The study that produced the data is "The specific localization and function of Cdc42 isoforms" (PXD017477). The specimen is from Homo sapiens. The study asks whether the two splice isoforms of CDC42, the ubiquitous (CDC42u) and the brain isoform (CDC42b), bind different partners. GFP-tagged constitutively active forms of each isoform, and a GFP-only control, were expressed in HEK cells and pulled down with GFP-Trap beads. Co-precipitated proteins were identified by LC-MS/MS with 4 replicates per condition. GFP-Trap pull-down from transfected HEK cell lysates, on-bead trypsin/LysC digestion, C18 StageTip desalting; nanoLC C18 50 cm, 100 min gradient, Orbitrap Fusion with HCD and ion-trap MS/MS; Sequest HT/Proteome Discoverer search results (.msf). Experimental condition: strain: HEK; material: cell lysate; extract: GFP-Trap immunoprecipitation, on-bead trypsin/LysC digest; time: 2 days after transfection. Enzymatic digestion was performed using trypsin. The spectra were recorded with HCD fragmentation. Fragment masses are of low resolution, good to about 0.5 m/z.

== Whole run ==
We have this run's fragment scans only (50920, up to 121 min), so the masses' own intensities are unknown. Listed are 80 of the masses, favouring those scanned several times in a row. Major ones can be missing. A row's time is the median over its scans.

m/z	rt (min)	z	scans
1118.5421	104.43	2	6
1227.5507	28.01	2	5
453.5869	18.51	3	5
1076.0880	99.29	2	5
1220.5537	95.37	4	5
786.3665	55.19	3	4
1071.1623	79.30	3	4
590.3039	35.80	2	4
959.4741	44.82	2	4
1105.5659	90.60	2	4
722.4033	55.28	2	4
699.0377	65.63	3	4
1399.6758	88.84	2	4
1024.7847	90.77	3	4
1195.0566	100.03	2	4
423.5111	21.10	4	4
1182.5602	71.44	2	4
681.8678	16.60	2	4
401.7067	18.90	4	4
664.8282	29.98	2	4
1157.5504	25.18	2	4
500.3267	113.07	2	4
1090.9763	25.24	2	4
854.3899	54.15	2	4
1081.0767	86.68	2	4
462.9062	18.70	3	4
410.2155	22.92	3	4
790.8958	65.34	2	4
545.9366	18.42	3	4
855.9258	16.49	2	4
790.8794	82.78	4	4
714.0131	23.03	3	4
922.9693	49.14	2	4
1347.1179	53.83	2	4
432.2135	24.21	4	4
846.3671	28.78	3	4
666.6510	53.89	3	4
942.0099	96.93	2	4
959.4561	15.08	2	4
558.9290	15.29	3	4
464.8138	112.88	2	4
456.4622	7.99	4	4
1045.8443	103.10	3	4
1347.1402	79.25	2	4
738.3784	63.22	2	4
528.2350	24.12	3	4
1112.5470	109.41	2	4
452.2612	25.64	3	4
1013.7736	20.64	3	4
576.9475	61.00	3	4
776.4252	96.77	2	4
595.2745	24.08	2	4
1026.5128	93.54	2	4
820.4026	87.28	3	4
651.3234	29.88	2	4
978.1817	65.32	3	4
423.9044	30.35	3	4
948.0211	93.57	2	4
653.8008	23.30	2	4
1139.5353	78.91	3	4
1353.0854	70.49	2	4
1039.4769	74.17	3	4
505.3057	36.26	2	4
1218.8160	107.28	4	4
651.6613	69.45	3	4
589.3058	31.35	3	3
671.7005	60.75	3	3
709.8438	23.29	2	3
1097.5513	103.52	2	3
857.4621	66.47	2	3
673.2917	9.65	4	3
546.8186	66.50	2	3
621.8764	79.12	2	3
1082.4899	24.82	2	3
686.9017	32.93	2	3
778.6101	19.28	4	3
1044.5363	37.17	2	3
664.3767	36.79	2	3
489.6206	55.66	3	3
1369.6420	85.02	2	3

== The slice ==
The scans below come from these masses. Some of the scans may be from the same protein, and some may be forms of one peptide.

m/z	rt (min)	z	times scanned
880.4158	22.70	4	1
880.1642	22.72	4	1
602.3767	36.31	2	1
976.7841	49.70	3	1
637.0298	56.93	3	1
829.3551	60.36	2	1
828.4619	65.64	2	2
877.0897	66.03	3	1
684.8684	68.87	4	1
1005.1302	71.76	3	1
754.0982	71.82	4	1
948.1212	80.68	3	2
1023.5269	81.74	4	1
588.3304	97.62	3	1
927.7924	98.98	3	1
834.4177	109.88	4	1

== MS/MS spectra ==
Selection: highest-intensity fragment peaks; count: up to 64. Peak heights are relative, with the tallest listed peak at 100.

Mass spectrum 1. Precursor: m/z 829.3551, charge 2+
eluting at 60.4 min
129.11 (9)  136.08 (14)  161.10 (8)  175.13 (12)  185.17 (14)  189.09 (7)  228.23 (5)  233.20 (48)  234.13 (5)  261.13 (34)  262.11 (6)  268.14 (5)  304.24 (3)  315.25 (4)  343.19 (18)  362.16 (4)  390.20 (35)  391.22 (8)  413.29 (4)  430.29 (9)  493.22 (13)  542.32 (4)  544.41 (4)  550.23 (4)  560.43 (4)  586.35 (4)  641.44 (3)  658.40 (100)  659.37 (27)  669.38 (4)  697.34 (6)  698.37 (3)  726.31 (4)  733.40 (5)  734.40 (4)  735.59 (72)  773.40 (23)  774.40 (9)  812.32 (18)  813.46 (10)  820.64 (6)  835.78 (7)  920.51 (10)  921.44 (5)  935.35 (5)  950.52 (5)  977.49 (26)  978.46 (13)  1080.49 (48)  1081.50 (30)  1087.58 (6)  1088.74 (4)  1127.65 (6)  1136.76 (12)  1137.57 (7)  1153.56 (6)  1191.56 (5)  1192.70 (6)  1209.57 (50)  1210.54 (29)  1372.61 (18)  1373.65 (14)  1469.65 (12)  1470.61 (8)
Peaks accounted for: 175.13 [y1]; 343.19 [y3]; 430.29 [y4]; 658.40 [y6]; 773.40 [y7]; 920.51 [y8]; 977.49 [y9]; 1080.49 [y10]; 1209.57 [y11]; 1372.61 [y12]; 1469.65 [y13]; 735.59 [y13 2+]; 189.09 [b2]; 228.23 [y2-H2O]; 413.29 [y4-NH3]; 544.41 [y5-NH3]; 641.44 [y6-NH3]; 1191.56 [y11-H2O]; 726.31 [y13-H2O 2+]; 268.14 [b3-H2O]; 161.10 [a2]; 550.23 [a5]; 136.08 [imm. Y]; 659.37 [y6 13C]; 774.40 [y7 13C]; 921.44 [y8 13C]; 978.46 [y9 13C]; 1081.50 [y10 13C]; 1373.65 [y12 13C]; 1470.61 [y13 13C]
Proposed sequence: STPYECGFDPMSPAR - 90%
Source protein: NADH-ubiquinone oxidoreductase chain 3 (MT-ND3, P03897)

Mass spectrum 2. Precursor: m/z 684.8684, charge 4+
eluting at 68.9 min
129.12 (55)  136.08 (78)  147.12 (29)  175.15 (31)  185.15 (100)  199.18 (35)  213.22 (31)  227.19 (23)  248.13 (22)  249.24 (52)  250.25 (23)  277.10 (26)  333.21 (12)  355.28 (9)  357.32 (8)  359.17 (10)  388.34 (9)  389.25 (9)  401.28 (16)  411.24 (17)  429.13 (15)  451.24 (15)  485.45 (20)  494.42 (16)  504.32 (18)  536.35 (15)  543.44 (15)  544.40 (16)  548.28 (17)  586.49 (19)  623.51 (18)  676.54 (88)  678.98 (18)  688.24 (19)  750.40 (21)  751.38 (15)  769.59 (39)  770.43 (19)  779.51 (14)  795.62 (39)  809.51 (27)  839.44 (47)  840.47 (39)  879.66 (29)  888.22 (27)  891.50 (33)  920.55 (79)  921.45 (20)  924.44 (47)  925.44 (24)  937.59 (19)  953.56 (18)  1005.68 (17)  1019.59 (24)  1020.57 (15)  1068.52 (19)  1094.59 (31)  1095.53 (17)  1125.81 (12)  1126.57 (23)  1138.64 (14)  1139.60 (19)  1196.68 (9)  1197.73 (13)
Peaks accounted for: 175.15 [y1]; 411.24 [y3]; 548.28 [y4]; 891.50 [y7]; 1019.59 [y8]; 623.51 [y10 2+]; 688.24 [y11 2+]; 769.59 [y12 2+]; 357.32 [b3]; 494.42 [b8 2+]; 1068.52 [b9-H2O]; 136.08 [imm. Y]; 1020.57 [y8 13C]
Proposed sequence: KEVMKQQDVIYELIQTELHHVR - 99%
Source protein: Rho guanine nucleotide exchange factor 2 (ARHGEF2, Q92974)

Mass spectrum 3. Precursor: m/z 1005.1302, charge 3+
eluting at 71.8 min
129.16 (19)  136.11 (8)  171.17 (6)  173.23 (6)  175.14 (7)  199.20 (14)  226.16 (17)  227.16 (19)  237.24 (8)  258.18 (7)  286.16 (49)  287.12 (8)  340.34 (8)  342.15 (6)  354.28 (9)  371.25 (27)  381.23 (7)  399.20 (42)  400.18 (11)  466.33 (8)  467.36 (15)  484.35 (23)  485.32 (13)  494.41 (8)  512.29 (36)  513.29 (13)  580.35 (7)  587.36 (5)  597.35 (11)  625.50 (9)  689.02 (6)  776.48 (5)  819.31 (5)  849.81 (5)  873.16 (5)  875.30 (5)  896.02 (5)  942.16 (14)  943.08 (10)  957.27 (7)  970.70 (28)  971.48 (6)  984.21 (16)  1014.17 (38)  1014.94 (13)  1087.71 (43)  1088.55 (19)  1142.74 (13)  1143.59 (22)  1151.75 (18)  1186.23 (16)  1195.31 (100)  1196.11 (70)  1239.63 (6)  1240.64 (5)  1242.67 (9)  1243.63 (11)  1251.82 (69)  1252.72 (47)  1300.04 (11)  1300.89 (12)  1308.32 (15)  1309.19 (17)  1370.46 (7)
Peaks accounted for: 175.14 [y1]; 1370.46 [y11]; 849.81 [y14 2+]; 942.16 [y16 2+]; 970.70 [y17 2+]; 1014.17 [y18 2+]; 1087.71 [y19 2+]; 1151.75 [y20 2+]; 1195.31 [y21 2+]; 1308.32 [y23 2+]; 171.17 [b2]; 286.16 [b3]; 399.20 [b4]; 625.50 [b6]; 896.02 [b17 2+]; 1143.59 [b21 2+]; 1186.23 [y21-H2O 2+]; 381.23 [b4-H2O]; 258.18 [a3]; 371.25 [a4]; 484.35 [a5]; 597.35 [a6]; 512.29 [y4 or b5]; 1242.67 [b23-H2O 2+ or y22-H2O 2+]; 1251.82 [b23 2+ or y22 2+]; 136.11 [imm. Y]; 400.18 [b4 13C]
Proposed sequence: LGDLLISQFSGPSAEQM[+15.9949]CKTYSEFCSR - 90%
Source protein: Rho guanine nucleotide exchange factor 2 (ARHGEF2, Q92974)

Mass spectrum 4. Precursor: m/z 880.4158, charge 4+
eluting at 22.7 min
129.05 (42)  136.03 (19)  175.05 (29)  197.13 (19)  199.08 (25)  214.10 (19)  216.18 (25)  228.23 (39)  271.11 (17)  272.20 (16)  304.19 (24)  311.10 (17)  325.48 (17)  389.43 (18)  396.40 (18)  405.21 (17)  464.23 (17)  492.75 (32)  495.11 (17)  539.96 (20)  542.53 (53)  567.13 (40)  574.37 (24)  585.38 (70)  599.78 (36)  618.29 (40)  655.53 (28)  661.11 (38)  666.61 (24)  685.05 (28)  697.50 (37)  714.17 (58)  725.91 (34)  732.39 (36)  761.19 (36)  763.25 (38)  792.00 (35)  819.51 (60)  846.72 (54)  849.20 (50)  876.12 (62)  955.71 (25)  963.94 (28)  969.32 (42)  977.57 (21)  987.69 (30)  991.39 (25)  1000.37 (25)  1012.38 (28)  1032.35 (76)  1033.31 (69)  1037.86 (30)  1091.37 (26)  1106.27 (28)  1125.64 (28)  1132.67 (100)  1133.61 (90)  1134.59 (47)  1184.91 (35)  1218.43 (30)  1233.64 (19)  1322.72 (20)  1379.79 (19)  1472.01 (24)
Peaks accounted for: 389.43 [y3]; 585.38 [y5]; 819.51 [y7]; 1132.67 [y10]; 1233.64 [y11]; 661.11 [y12 2+]; 1218.43 [y25 2+]; 271.11 [b2]; 136.03 [b2 2+]; 464.23 [b9 2+]; 492.75 [b10 2+]; 542.53 [b11 2+]; 599.78 [b12 2+]; 714.17 [b15 2+]; 763.25 [b16 2+]; 792.00 [b17 2+]; 666.61 [b21 3+]; 129.05 [y1-H2O]; 311.10 [b3-NH3]; 1133.61 [y10 13C]
Proposed sequence: NRGSGFGHNGVDGNGVGQSQAGSGSTPSEPHPVLEK isolated at M+1 - 60%; NRGSGFGHNGVDGNGVGQSQ[Deamidated]AGSGSTPSEPHPVLEK - 15%; NRGSGFGHNGVDGNGVGQ[Deamidated]SQAGSGSTPSEPHPVLEK - 10%; NRGSGFGHNGVDGN[Deamidated]GVGQSQAGSGSTPSEPHPVLEK - 5%
Source protein: YTH domain-containing family protein 2 (YTHDF2, Q9Y5A9)

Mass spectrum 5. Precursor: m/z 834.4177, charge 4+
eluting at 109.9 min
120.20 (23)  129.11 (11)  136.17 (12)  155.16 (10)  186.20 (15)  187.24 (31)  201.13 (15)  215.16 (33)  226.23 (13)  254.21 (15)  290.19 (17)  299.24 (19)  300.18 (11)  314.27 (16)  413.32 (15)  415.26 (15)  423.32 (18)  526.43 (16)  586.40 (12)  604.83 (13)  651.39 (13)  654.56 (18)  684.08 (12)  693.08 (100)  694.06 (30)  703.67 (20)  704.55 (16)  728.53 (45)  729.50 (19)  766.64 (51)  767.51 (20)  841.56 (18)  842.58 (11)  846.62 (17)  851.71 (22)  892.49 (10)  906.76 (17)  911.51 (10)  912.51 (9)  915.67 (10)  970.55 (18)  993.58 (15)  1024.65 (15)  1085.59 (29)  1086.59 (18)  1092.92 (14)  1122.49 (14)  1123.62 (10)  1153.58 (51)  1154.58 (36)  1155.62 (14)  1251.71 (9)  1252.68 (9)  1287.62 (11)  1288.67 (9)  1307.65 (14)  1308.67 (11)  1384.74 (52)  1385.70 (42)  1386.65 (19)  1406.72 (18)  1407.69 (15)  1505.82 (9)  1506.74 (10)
Peaks accounted for: 413.32 [y3]; 526.43 [y4]; 728.53 [y6]; 841.56 [y7]; 970.55 [y8]; 1085.59 [y9]; 1287.62 [y11]; 1384.74 [y12]; 693.08 [y12 2+]; 766.64 [y13 2+]; 851.71 [y15 2+]; 915.67 [y16 2+]; 892.49 [y24 3+]; 290.19 [b3]; 911.51 [b8]; 1153.58 [b10]; 1307.65 [b12]; 654.56 [b12 2+]; 1406.72 [b13]; 1505.82 [b14]; 1024.65 [b9 or b19 2+]; 120.20 [imm. F]; 729.50 [y6 13C]; 842.58 [y7 13C]; 1086.59 [y9 13C]; 1154.58 [b10 13C]; 1288.67 [y11 13C]; 1308.67 [b12 13C]; 1385.70 [y12 13C]; 1407.69 [b13 13C]; 1506.74 [b14 13C]
Proposed sequence: TGMLEELHLEPGVVQGLFPCVDELSDIHTR - 90%
Source protein: Rho guanine nucleotide exchange factor 2 (ARHGEF2, Q92974)

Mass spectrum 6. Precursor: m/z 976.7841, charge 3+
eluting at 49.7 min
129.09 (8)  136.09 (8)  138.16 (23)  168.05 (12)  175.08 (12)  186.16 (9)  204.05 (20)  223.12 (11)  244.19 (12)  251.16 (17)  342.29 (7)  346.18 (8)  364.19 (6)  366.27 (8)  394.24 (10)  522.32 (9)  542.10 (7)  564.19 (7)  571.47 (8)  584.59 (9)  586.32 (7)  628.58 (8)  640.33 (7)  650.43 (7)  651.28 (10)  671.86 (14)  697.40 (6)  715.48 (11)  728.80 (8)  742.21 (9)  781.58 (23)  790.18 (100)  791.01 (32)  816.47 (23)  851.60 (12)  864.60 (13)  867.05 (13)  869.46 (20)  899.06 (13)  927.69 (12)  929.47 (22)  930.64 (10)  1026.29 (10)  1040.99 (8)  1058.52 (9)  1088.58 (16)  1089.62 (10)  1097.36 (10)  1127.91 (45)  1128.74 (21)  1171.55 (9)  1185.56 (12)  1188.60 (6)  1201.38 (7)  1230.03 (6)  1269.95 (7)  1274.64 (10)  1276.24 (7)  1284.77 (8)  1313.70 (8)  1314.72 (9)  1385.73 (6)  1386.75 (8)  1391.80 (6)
Peaks accounted for: 175.08 [y1]; 816.47 [y7]; 929.47 [y8]; 1185.56 [y10]; 1314.72 [y11]; 1385.73 [y12]; 790.18 [y14 2+]; 1313.70 [y24 2+]; 586.32 [b7]; 697.40 [y6-H2O]; 1276.24 [y23-H2O 2+]; 342.29 [b5-H2O]; 927.69 [b19-H2O 2+ or y17 2+]; 930.64 [y8 13C]
Proposed sequence: SGASGPENFQVGSMPPAQ[Deamidated]QQITSGQMHR - 40%; SGASGPENFQVGSMPPAQQQ[Deamidated]ITSGQMHR - 25%; SGASGPEN[Deamidated]FQVGSMPPAQQQITSGQMHR - 15%; SGASGPENFQVGSMPPAQQQITSGQMHR isolated at M+1 - 5%
Source protein: Talin-1 (TLN1, Q9Y490)

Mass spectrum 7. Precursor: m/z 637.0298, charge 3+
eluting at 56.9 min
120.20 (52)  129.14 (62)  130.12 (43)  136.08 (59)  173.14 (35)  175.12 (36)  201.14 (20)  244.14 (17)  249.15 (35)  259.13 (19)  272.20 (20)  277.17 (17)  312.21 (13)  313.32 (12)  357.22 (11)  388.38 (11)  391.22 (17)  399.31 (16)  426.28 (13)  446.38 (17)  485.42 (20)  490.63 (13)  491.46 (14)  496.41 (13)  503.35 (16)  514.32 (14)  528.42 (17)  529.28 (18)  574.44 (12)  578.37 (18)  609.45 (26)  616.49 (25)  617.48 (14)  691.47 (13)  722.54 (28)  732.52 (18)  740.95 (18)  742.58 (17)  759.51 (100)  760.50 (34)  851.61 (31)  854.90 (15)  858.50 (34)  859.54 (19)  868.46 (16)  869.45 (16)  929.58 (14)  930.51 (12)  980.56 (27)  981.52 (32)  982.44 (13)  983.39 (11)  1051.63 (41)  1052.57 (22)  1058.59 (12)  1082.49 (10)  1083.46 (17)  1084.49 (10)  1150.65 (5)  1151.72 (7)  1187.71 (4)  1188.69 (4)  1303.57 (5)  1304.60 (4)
Peaks accounted for: 446.38 [y4]; 574.44 [y5]; 759.51 [y7]; 858.50 [y8]; 929.58 [y9]; 1058.59 [y10]; 1187.71 [y11]; 399.31 [b4]; 496.41 [b5]; 249.15 [b5 2+]; 609.45 [b6]; 722.54 [b7]; 851.61 [b8]; 426.28 [b8 2+]; 980.56 [b9]; 1051.63 [b10]; 1150.65 [b11]; 732.52 [b14 2+]; 129.14 [y1-H2O]; 760.50 [y7 13C]; 859.54 [y8 13C]; 1052.57 [b10 13C]
Proposed sequence: KGVNPLLEEAVGQQSLVK - 99%
Source protein: Ewing's tumor-associated antigen 1 (ETAA1, Q9NY74)

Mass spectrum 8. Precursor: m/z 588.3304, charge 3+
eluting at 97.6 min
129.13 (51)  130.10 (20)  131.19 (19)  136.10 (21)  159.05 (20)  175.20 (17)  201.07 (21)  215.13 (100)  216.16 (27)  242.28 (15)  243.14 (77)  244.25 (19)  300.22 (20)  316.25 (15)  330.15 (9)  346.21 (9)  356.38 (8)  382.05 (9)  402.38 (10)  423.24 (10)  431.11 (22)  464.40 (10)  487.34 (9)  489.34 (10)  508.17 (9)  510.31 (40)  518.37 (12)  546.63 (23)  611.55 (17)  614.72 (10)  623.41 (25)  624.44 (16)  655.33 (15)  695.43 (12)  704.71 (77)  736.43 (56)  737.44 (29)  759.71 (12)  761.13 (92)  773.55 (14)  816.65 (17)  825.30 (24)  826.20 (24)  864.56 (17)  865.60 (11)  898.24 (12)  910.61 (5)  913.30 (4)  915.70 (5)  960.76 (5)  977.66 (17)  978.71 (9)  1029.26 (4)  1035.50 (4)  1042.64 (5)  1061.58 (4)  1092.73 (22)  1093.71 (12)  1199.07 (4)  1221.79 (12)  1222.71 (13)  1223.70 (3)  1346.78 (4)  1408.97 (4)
Peaks accounted for: 175.20 [y1]; 423.24 [y3]; 510.31 [y4]; 623.41 [y5]; 736.43 [y6]; 864.56 [y7]; 977.66 [y8]; 489.34 [y8 2+]; 1092.73 [y9]; 1221.79 [y10]; 611.55 [y10 2+]; 704.71 [y11 2+]; 761.13 [y12 2+]; 825.30 [y13 2+]; 243.14 [b2]; 356.38 [b3]; 960.76 [y8-NH3]; 695.43 [y11-H2O 2+]; 816.65 [y13-H2O 2+]; 215.13 [a2]; 159.05 [imm. W]; 737.44 [y6 13C]; 865.60 [y7 13C]; 978.71 [y8 13C]; 1093.71 [y9 13C]
Proposed sequence: LEIWEDLKIISFTR - 99%
Source protein: Peroxisomal biogenesis factor 3 (PEX3, P56589)

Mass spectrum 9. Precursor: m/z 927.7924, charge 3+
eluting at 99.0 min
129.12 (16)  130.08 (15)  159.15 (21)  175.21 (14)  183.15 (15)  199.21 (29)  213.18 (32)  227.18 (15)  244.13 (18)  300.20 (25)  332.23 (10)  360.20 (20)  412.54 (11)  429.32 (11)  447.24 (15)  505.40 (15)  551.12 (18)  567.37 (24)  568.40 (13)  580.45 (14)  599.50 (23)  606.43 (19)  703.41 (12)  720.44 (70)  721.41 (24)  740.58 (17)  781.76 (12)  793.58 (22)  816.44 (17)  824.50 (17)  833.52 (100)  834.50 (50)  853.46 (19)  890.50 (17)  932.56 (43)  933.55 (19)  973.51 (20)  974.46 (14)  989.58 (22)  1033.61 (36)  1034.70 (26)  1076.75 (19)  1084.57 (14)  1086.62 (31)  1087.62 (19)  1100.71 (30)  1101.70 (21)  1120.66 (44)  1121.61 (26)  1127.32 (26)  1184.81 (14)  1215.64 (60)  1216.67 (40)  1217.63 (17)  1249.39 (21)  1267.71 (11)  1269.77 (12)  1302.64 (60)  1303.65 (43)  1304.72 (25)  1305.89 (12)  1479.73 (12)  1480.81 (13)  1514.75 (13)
Peaks accounted for: 175.21 [y1]; 505.40 [y4]; 606.43 [y5]; 720.44 [y6]; 833.52 [y7]; 932.56 [y8]; 1033.61 [y9]; 1120.66 [y10]; 1267.71 [y11]; 1479.73 [y13]; 740.58 [y13 2+]; 890.50 [y23 3+]; 227.18 [b2]; 973.51 [b8]; 1086.62 [b9]; 1215.64 [b10]; 1302.64 [b11]; 1514.75 [b13]; 703.41 [y6-NH3]; 816.44 [y7-NH3]; 824.50 [b7-H2O]; 199.21 [a2]; 721.41 [y6 13C]; 834.50 [y7 13C]; 933.55 [y8 13C]; 974.46 [b8 13C]; 1034.70 [y9 13C]; 1087.62 [b9 13C]; 1121.61 [y10 13C]; 1216.67 [b10 13C]; 1303.65 [b11 13C]; 1480.81 [y13 13C]
Proposed sequence: LLNETRDMLESPDFSTVLNTCLNR - 90%
Source protein: Peroxisomal biogenesis factor 3 (PEX3, P56589)

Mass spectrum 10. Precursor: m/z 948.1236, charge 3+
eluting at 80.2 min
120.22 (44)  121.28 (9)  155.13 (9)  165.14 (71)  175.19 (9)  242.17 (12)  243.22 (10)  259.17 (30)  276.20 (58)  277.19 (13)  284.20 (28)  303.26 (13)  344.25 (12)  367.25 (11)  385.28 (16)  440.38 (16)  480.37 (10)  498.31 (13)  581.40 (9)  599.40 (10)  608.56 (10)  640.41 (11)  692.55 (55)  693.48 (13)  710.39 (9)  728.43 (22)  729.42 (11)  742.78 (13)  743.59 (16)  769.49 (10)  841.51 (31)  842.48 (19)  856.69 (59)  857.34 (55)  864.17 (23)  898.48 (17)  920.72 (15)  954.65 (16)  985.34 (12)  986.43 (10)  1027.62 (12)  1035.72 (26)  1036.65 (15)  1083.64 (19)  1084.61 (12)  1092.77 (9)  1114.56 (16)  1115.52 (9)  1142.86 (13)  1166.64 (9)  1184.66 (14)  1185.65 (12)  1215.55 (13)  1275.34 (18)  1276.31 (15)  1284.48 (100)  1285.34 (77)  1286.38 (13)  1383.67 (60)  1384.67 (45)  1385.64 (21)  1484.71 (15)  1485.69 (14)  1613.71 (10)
Peaks accounted for: 175.19 [y1]; 640.41 [b6]; 1484.71 [b14]; 742.78 [b14 2+]; 1613.71 [b15]; 864.17 [b16 2+]; 841.51 [b23 3+ or b8-NH3]; 120.22 [imm. F]; 1485.69 [b14 13C]
Proposed sequence: LPPM[+15.9949]GKAFQELAGKELCAM[+15.9949]SEEQFR - 25%
Source protein: SAM pointed domain-containing Ets transcription factor (SPDEF, O95238), if the peptide is right

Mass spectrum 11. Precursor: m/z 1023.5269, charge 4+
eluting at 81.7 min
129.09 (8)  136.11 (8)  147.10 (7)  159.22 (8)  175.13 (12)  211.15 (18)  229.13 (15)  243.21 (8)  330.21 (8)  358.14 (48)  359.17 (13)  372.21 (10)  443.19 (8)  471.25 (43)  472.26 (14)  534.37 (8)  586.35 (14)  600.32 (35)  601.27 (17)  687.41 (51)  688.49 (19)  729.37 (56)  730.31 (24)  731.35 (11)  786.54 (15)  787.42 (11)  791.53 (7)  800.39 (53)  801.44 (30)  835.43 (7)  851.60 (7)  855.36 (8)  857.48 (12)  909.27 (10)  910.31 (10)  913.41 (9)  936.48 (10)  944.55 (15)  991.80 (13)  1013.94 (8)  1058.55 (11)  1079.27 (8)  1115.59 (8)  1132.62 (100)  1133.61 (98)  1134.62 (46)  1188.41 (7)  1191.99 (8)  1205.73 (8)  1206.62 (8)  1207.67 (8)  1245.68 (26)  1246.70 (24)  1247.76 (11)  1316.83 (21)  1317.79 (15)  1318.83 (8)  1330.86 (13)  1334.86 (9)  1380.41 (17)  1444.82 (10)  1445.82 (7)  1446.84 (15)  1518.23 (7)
Peaks accounted for: 175.13 [y1]; 687.41 [y6]; 786.54 [y7]; 857.48 [y8]; 944.55 [y9]; 1058.55 [y10]; 1205.73 [y11]; 1191.99 [y21 2+]; 330.21 [b3]; 443.19 [b8 2+]; 855.36 [b16 2+]; 1079.27 [b29 3+]; 358.14 [y3-NH3]; 471.25 [y4-H2O]; 600.32 [b11 2+ or a6]; 359.17 [y3-NH3 13C]; 472.26 [y4-H2O 13C]; 688.49 [y6 13C]
Proposed sequence: LSEQGLKEVTLLGQNVNSFRDNSEVQFNSAVPTNLSR - 90%
Source protein: Isoform 2 of Mitochondrial tRNA methylthiotransferase CDK5RAP1 (CDK5RAP1, Q96SZ6-2) (or a close relative)

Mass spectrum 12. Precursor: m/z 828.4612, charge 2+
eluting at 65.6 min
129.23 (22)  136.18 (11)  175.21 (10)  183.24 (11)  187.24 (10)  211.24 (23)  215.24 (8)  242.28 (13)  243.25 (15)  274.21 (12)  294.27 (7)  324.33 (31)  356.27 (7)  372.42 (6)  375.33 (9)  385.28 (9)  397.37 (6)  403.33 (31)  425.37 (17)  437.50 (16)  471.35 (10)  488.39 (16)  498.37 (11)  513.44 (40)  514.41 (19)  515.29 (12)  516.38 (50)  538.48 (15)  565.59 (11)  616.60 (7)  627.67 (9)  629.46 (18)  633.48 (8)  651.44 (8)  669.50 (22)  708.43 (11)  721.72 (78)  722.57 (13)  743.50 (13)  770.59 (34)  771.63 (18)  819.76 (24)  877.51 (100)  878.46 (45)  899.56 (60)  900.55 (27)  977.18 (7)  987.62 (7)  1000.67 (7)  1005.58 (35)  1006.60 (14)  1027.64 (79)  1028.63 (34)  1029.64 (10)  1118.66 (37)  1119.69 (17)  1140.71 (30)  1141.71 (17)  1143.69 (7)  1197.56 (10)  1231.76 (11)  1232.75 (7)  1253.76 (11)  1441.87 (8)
Peaks accounted for: 175.21 [y1]; 513.44 [y5]; 669.50 [y7]; 770.59 [y8]; 899.56 [y9]; 1027.64 [y10]; 1140.71 [y11]; 1253.76 [y12]; 627.67 [y12 2+]; 274.21 [b3]; 403.33 [b4]; 516.38 [b5]; 629.46 [b6]; 987.62 [b9]; 1143.69 [b11]; 215.24 [y2-NH3]; 651.44 [y7-H2O]; 385.28 [b4-H2O]; 498.37 [b5-H2O]; 375.33 [a4]; 488.39 [a5]; 819.76 [precursor-H2O 2+]; 771.63 [y8 13C]; 900.55 [y9 13C]; 1028.63 [y10 13C]; 1141.71 [y11 13C]
Proposed sequence: GCLELIKETGVPIAGR - 90%
Source protein: C-1-tetrahydrofolate synthase, cytoplasmic (MTHFD1, P11586)

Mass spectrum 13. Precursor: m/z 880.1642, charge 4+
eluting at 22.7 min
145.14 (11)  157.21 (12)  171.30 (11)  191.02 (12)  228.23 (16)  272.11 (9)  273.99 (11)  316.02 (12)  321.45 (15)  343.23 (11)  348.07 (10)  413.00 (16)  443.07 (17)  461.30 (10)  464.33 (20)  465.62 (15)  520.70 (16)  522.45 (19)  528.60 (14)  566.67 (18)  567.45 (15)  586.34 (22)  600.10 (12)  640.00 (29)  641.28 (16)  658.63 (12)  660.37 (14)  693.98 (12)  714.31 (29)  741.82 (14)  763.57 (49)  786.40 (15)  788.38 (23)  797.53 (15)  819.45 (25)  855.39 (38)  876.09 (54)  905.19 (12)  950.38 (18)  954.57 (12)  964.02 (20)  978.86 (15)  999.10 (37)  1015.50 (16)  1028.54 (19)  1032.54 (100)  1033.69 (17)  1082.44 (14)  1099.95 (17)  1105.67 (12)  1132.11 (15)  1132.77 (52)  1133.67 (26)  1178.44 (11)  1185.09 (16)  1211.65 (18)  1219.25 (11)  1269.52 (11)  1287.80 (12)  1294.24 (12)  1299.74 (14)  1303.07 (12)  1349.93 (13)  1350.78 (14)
Peaks accounted for: 819.45 [y7]; 1132.77 [y10]; 1132.11 [y23 2+]; 464.33 [b9 2+]; 763.57 [b16 2+]; 855.39 [b18 2+]; 999.10 [b21 2+]; 1099.95 [b24 2+]; 954.57 [b20-H2O 2+]; 600.10 [b12 2+ or b19 3+]; 876.09 [precursor-H2O 4+]; 1133.67 [y10 13C]
Proposed sequence: NRGSGFGHNGVDGNGVGQSQAGSGSTPSEPHPVLEK - 90%
Source protein: YTH domain-containing family protein 2 (YTHDF2, Q9Y5A9)

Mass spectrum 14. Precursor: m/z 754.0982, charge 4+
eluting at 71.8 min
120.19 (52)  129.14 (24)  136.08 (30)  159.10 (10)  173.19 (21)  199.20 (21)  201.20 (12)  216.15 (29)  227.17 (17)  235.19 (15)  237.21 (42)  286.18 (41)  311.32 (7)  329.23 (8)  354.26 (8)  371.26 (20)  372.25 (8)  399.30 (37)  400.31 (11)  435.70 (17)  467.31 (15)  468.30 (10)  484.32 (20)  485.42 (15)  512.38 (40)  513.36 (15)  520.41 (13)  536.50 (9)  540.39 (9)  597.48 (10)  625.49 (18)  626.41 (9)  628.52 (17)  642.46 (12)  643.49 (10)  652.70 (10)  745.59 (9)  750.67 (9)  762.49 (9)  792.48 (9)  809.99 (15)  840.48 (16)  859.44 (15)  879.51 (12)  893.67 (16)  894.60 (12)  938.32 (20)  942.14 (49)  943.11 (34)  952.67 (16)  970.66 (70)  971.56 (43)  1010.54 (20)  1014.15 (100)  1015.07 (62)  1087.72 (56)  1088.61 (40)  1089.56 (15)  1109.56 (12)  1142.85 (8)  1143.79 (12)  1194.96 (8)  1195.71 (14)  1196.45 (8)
The same neutral mass as scan 3, in a different charge state and at about the same time. Recurring here: scan 3's b4, b6, b21 2+, y16 2+, y17 2+, y18 2+, y19 2+ and y21 2+.
Peaks accounted for: 893.67 [y15 2+]; 942.14 [y16 2+]; 628.52 [y16 3+]; 970.66 [y17 2+]; 1014.15 [y18 2+]; 1087.72 [y19 2+]; 1194.96 [y21 2+]; 286.18 [b3]; 399.30 [b4]; 625.49 [b6]; 840.48 [b8]; 1143.79 [b21 2+]; 371.26 [a4]; 597.48 [a6]; 512.38 [b5 or y4]; 120.19 [imm. F]; 136.08 [imm. Y]; 400.31 [b4 13C]; 626.41 [b6 13C]
Proposed sequence: LGDLLISQFSGPSAEQM[+15.9949]CKTYSEFCSR - 90%
Source protein: Rho guanine nucleotide exchange factor 2 (ARHGEF2, Q92974)

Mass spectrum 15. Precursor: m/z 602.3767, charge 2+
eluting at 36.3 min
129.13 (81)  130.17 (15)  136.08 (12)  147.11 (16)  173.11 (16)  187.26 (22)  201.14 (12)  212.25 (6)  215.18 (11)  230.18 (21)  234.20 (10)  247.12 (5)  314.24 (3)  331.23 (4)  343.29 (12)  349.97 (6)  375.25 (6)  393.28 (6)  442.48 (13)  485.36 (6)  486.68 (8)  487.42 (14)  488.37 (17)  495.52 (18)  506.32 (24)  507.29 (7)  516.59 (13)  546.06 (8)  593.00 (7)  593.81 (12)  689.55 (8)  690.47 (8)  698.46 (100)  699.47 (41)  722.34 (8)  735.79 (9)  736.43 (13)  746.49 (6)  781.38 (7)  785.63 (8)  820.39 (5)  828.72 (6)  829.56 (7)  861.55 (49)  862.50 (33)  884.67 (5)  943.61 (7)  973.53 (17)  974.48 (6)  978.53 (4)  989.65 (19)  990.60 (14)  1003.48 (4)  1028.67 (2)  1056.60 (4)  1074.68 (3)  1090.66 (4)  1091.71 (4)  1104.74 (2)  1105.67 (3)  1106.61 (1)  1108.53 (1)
Peaks accounted for: 375.25 [y3]; 488.37 [y4]; 698.46 [y6]; 861.55 [y7]; 989.65 [y8]; 495.52 [y8 2+]; 1090.66 [y9]; 546.06 [y9 2+]; 215.18 [b2]; 343.29 [b3]; 506.32 [b4]; 829.56 [b7]; 187.26 [a2]; 136.08 [imm. Y]; 507.29 [b4 13C]; 699.47 [y6 13C]; 862.50 [y7 13C]; 990.60 [y8 13C]; 1091.71 [y9 13C]
Proposed sequence: ITKYPLLISR - 99%
Source protein: Rho guanine nucleotide exchange factor 2 (ARHGEF2, Q92974)

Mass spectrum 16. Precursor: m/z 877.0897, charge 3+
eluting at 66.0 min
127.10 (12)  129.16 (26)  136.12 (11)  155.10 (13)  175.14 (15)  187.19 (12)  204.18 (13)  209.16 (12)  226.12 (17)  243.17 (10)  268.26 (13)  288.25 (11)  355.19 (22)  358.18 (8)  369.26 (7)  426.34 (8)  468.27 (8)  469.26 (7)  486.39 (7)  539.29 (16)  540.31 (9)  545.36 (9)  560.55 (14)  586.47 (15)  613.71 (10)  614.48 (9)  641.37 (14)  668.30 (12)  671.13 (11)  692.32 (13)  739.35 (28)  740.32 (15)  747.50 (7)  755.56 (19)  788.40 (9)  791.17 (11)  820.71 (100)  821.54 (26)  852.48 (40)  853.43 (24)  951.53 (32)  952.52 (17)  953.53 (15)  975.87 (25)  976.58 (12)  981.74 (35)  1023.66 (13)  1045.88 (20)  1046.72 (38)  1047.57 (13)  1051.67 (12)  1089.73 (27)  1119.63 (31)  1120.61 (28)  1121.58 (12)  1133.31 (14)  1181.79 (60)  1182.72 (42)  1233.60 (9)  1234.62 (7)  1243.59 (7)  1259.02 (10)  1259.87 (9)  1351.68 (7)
Peaks accounted for: 175.14 [y1]; 668.30 [y5]; 739.35 [y6]; 852.48 [y7]; 951.53 [y8]; 1119.63 [y10]; 1233.60 [y11]; 1089.73 [y20 2+]; 1133.31 [y21 2+]; 1181.79 [y22 2+]; 788.40 [y22 3+]; 820.71 [y23 3+]; 1259.02 [y24 2+]; 268.26 [b3]; 981.74 [b20 2+]; 539.29 [y4 or b6]; 1045.88 [y19 2+ or b21 2+]; 740.32 [y6 13C]; 853.43 [y7 13C]; 952.52 [y8 13C]; 1234.62 [y11 13C]
Proposed sequence: IGPPSSPSATDKEENPAVLAENCFR - 90%
Source protein: Protein EFR3 homolog A (EFR3A, Q14156)

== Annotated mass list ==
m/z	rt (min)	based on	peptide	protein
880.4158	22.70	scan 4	NRGSGFGHNGVDGNGVGQSQAGSGSTPSEPHPVLEK isolated at M+1 (modification uncertain)	YTHDF2
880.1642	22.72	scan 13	NRGSGFGHNGVDGNGVGQSQAGSGSTPSEPHPVLEK	YTHDF2
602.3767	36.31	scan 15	ITKYPLLISR	ARHGEF2
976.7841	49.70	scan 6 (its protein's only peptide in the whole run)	SGASGPENFQVGSMPPAQ[Deamidated]QQITSGQMHR (modification uncertain)	TLN1 (rests on one peptide)
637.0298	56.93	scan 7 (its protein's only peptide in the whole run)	KGVNPLLEEAVGQQSLVK	ETAA1 (rests on one peptide)
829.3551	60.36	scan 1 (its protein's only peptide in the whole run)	STPYECGFDPMSPAR	MT-ND3 (rests on one peptide)
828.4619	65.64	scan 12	GCLELIKETGVPIAGR	MTHFD1
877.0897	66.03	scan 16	IGPPSSPSATDKEENPAVLAENCFR	EFR3A
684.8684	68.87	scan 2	KEVMKQQDVIYELIQTELHHVR	ARHGEF2
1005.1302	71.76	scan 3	LGDLLISQFSGPSAEQM[+15.9949]CKTYSEFCSR	ARHGEF2
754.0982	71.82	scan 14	LGDLLISQFSGPSAEQM[+15.9949]CKTYSEFCSR	ARHGEF2
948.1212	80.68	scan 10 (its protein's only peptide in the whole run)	LPPM[+15.9949]GKAFQELAGKELCAM[+15.9949]SEEQFR (only a guess)	SPDEF, if the peptide is right (rests on one peptide)
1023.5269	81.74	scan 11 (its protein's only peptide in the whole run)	LSEQGLKEVTLLGQNVNSFRDNSEVQFNSAVPTNLSR	CDK5RAP1 (or a close relative) (rests on one peptide)
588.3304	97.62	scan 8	LEIWEDLKIISFTR	PEX3
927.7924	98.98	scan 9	LLNETRDMLESPDFSTVLNTCLNR	PEX3
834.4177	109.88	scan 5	TGMLEELHLEPGVVQGLFPCVDELSDIHTR	ARHGEF2

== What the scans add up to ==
- Scans 2, 3, 5, 14 and 15: 4 peptides of Rho guanine nucleotide exchange factor 2 (ARHGEF2, Q92974). These scans cover residues 231-252, 263-292, 318-344 and 391-400 of its 986 residues.
- Scans 8 and 9: 2 peptides of Peroxisomal biogenesis factor 3 (PEX3, P56589). These scans cover residues 101-114 and 263-286 of its 373 residues.